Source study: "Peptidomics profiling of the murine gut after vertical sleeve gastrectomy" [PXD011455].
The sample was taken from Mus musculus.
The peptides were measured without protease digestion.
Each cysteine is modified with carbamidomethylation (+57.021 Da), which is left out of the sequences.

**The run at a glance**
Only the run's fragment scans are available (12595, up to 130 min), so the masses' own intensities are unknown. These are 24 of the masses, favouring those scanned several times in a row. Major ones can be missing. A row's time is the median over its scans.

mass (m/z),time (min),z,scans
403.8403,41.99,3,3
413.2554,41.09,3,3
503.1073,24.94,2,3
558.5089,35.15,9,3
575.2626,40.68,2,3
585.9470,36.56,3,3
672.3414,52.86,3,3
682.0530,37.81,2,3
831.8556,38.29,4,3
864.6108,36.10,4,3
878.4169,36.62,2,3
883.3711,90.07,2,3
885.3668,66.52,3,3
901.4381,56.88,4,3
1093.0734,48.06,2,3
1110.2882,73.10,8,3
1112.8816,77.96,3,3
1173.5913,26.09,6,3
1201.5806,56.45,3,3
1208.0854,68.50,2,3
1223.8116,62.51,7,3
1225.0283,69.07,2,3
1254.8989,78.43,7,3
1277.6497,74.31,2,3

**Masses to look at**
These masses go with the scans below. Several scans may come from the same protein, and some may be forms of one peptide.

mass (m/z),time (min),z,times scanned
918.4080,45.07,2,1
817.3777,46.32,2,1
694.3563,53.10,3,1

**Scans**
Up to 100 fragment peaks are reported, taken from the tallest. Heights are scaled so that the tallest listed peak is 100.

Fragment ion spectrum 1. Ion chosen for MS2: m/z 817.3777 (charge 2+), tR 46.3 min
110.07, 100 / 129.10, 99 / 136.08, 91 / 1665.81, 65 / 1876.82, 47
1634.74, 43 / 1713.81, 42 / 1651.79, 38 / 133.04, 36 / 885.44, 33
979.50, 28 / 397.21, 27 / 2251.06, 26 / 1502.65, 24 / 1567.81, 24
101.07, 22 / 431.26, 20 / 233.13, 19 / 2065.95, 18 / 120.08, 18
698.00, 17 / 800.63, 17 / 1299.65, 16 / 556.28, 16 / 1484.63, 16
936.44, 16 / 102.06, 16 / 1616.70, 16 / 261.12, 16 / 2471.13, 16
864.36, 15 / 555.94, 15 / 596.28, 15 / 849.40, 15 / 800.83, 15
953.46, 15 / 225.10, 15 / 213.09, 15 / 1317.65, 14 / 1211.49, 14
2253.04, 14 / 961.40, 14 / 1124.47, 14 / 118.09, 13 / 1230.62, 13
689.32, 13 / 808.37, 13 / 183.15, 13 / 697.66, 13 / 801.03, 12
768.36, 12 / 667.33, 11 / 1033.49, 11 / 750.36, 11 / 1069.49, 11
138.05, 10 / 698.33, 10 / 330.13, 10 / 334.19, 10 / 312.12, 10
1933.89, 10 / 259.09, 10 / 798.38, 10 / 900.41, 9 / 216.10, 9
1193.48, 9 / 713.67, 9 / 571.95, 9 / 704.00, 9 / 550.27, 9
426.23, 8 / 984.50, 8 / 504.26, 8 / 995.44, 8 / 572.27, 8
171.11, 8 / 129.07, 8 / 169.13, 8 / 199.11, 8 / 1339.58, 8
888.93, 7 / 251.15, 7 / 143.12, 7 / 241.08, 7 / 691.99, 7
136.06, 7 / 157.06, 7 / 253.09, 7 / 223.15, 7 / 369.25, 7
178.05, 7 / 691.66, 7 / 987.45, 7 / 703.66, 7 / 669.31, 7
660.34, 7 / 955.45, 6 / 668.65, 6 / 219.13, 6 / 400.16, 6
Labelled peaks: [(225.10, "b2 +HS"), (961.40, "b9"), (1124.47, "b10 +Y"), (1211.49, "b11 +S"), (1339.58, "b12 +K"), (1502.65, "b13 +Y"), (1193.48, "b11-18"), (1484.63, "b13-18"), (808.37, "parent-18^2"), (110.07, "imm(H)"), (120.08, "imm(F)"), (136.08, "imm(Y)")]
Candidate: HSQGTFTSDYSKYL
Confidence: fairly high, 90%
Also possible: none
Source protein: Pro-glucagon (Gcg, P55095)

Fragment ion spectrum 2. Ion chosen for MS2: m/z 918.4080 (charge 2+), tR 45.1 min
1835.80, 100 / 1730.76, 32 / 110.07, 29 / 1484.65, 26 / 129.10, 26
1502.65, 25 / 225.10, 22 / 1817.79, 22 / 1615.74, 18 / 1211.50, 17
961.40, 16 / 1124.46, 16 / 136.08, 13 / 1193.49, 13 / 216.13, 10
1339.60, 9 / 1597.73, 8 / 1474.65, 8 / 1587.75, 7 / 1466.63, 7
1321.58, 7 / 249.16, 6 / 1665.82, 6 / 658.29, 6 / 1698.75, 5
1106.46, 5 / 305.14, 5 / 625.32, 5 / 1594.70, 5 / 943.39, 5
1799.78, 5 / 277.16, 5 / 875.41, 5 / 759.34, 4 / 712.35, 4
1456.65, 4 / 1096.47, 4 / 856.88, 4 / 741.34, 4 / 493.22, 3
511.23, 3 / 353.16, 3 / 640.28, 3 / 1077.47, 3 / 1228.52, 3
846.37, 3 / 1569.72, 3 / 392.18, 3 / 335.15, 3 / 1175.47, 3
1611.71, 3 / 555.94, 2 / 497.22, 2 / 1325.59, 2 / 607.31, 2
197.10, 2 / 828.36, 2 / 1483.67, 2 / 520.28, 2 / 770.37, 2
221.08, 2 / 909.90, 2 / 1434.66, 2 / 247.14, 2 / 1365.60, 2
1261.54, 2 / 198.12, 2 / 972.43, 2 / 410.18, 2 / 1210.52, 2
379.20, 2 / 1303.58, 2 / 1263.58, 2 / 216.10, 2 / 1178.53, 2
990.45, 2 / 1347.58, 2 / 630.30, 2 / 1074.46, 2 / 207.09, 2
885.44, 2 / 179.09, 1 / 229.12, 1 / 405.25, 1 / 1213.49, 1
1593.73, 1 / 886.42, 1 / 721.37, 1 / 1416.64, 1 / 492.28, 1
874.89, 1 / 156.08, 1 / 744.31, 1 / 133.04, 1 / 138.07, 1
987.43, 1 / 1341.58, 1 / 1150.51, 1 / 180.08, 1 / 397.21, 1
Relative to scan 1, the neutral mass is about 202.06 Da heavier. Recurring here: scan 1's b2, b9, b10, b11, b12 and b13.
Labelled peaks: [(221.08, "y2 +DS"), (497.22, "y4 +YL"), (625.32, "y5 +K"), (712.35, "y6 +S"), (875.41, "y7 +Y"), (990.45, "y8 +D"), (1077.47, "y9 +S"), (1178.53, "y10 +T"), (1325.59, "y11 +F"), (1483.67, "y13 +GT"), (1611.71, "y14 +Q"), (1698.75, "y15 +S"), (225.10, "b2 +HS"), (353.16, "b3 +Q"), (410.18, "b4 +G"), (511.23, "b5 +T"), (658.29, "b6 +F"), (759.34, "b7 +T"), (846.37, "b8 +S"), (961.40, "b9 +D"), (1124.46, "b10 +Y"), (1211.50, "b11 +S"), (1339.60, "b12 +K"), (1502.65, "b13 +Y"), (1615.74, "b14 +L"), (1730.76, "b15 +D"), (607.31, "y5-18"), (972.43, "y8-18"), (1466.63, "y13-17"), (1594.70, "y14-17"), (207.09, "b2-18"), (335.15, "b3-18"), (493.22, "b5-18"), (640.28, "b6-18"), (741.34, "b7-18"), (828.36, "b8-18"), (943.39, "b9-18"), (1106.46, "b10-18"), (1193.49, "b11-18"), (1321.58, "b12-18"), (1484.65, "b13-18"), (1597.73, "b14-18"), (856.88, "b15-18^2"), (197.10, "a2"), (630.30, "a6"), (1096.47, "a10"), (1474.65, "a13"), (1587.75, "a14"), (909.90, "parent-17^2"), (1835.80, "parent"), (198.12, "internal-SK-18"), (216.13, "internal-SK"), (229.12, "internal-LD"), (249.16, "internal-YL-28"), (277.16, "internal-YL"), (379.20, "internal-YSK"), (392.18, "internal-YLD"), (405.25, "internal-KYL"), (492.28, "internal-SKYL"), (520.28, "internal-KYLD"), (110.07, "imm(H)"), (136.08, "imm(Y)")]
Candidate: HSQGTFTSDYSKYLDS
Confidence: high, 99%
Also possible: none
Source protein: Pro-glucagon (Gcg, P55095)

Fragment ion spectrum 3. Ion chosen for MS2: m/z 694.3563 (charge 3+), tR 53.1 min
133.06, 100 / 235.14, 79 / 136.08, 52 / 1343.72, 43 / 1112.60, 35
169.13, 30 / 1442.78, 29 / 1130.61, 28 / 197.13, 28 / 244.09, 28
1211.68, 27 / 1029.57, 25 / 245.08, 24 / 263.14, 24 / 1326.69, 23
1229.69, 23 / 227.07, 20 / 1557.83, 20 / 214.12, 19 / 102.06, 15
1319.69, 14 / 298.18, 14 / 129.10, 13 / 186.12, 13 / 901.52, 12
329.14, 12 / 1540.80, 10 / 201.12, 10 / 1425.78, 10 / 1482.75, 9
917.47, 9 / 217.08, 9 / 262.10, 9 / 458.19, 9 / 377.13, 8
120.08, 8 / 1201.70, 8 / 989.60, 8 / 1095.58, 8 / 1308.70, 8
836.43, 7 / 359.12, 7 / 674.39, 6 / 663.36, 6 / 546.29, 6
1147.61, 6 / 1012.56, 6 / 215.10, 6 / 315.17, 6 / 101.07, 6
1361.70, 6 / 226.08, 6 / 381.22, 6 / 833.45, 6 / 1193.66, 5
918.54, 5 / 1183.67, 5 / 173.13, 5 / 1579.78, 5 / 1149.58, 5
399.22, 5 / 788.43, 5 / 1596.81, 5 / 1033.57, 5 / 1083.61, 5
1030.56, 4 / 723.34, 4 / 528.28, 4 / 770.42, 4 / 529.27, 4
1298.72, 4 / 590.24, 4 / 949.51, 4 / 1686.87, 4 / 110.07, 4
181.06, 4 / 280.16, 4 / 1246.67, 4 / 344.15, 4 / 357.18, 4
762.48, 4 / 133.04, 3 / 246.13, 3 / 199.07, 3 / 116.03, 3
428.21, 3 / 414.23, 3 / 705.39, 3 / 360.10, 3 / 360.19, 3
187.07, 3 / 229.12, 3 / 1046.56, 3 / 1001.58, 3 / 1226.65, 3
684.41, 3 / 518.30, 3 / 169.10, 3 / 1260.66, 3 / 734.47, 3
Labelled peaks: [(133.06, "y1 +N"), (262.10, "y2 +E"), (377.13, "y3 +D"), (590.24, "y5 +NV"), (263.14, "b2 +YV"), (360.19, "b3 +P"), (116.03, "y1-17"), (244.09, "y2-18"), (245.08, "y2-17"), (359.12, "y3-18"), (360.10, "y3-17"), (458.19, "y4-18"), (235.14, "a2"), (280.16, "internal-PVT-18"), (298.18, "internal-PVT"), (315.17, "internal-TVN"), (329.14, "internal-NVD"), (344.15, "internal-VDE"), (399.22, "internal-PVTT"), (414.23, "internal-TVNV"), (428.21, "internal-VNVD"), (546.29, "internal-PVTTF"), (674.39, "internal-PVTTFK"), (101.07, "imm(Q)"), (102.06, "imm(E)"), (120.08, "imm(F)"), (136.08, "imm(Y)")]
Candidate: YVPVTTFKNLQTVNVDEN
Confidence: fairly high, 90%
Also possible: none
Source protein: Large ribosomal subunit protein eL31 (Rpl31, P62900)

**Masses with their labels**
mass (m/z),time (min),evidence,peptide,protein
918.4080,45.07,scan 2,HSQGTFTSDYSKYLDS,Gcg
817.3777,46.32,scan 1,HSQGTFTSDYSKYL,Gcg
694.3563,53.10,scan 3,YVPVTTFKNLQTVNVDEN,Rpl31

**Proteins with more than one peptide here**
- Scans 1 and 2: 2 peptides of Pro-glucagon (Gcg, P55095). These scans cover residues 53-68 of its 180 residues.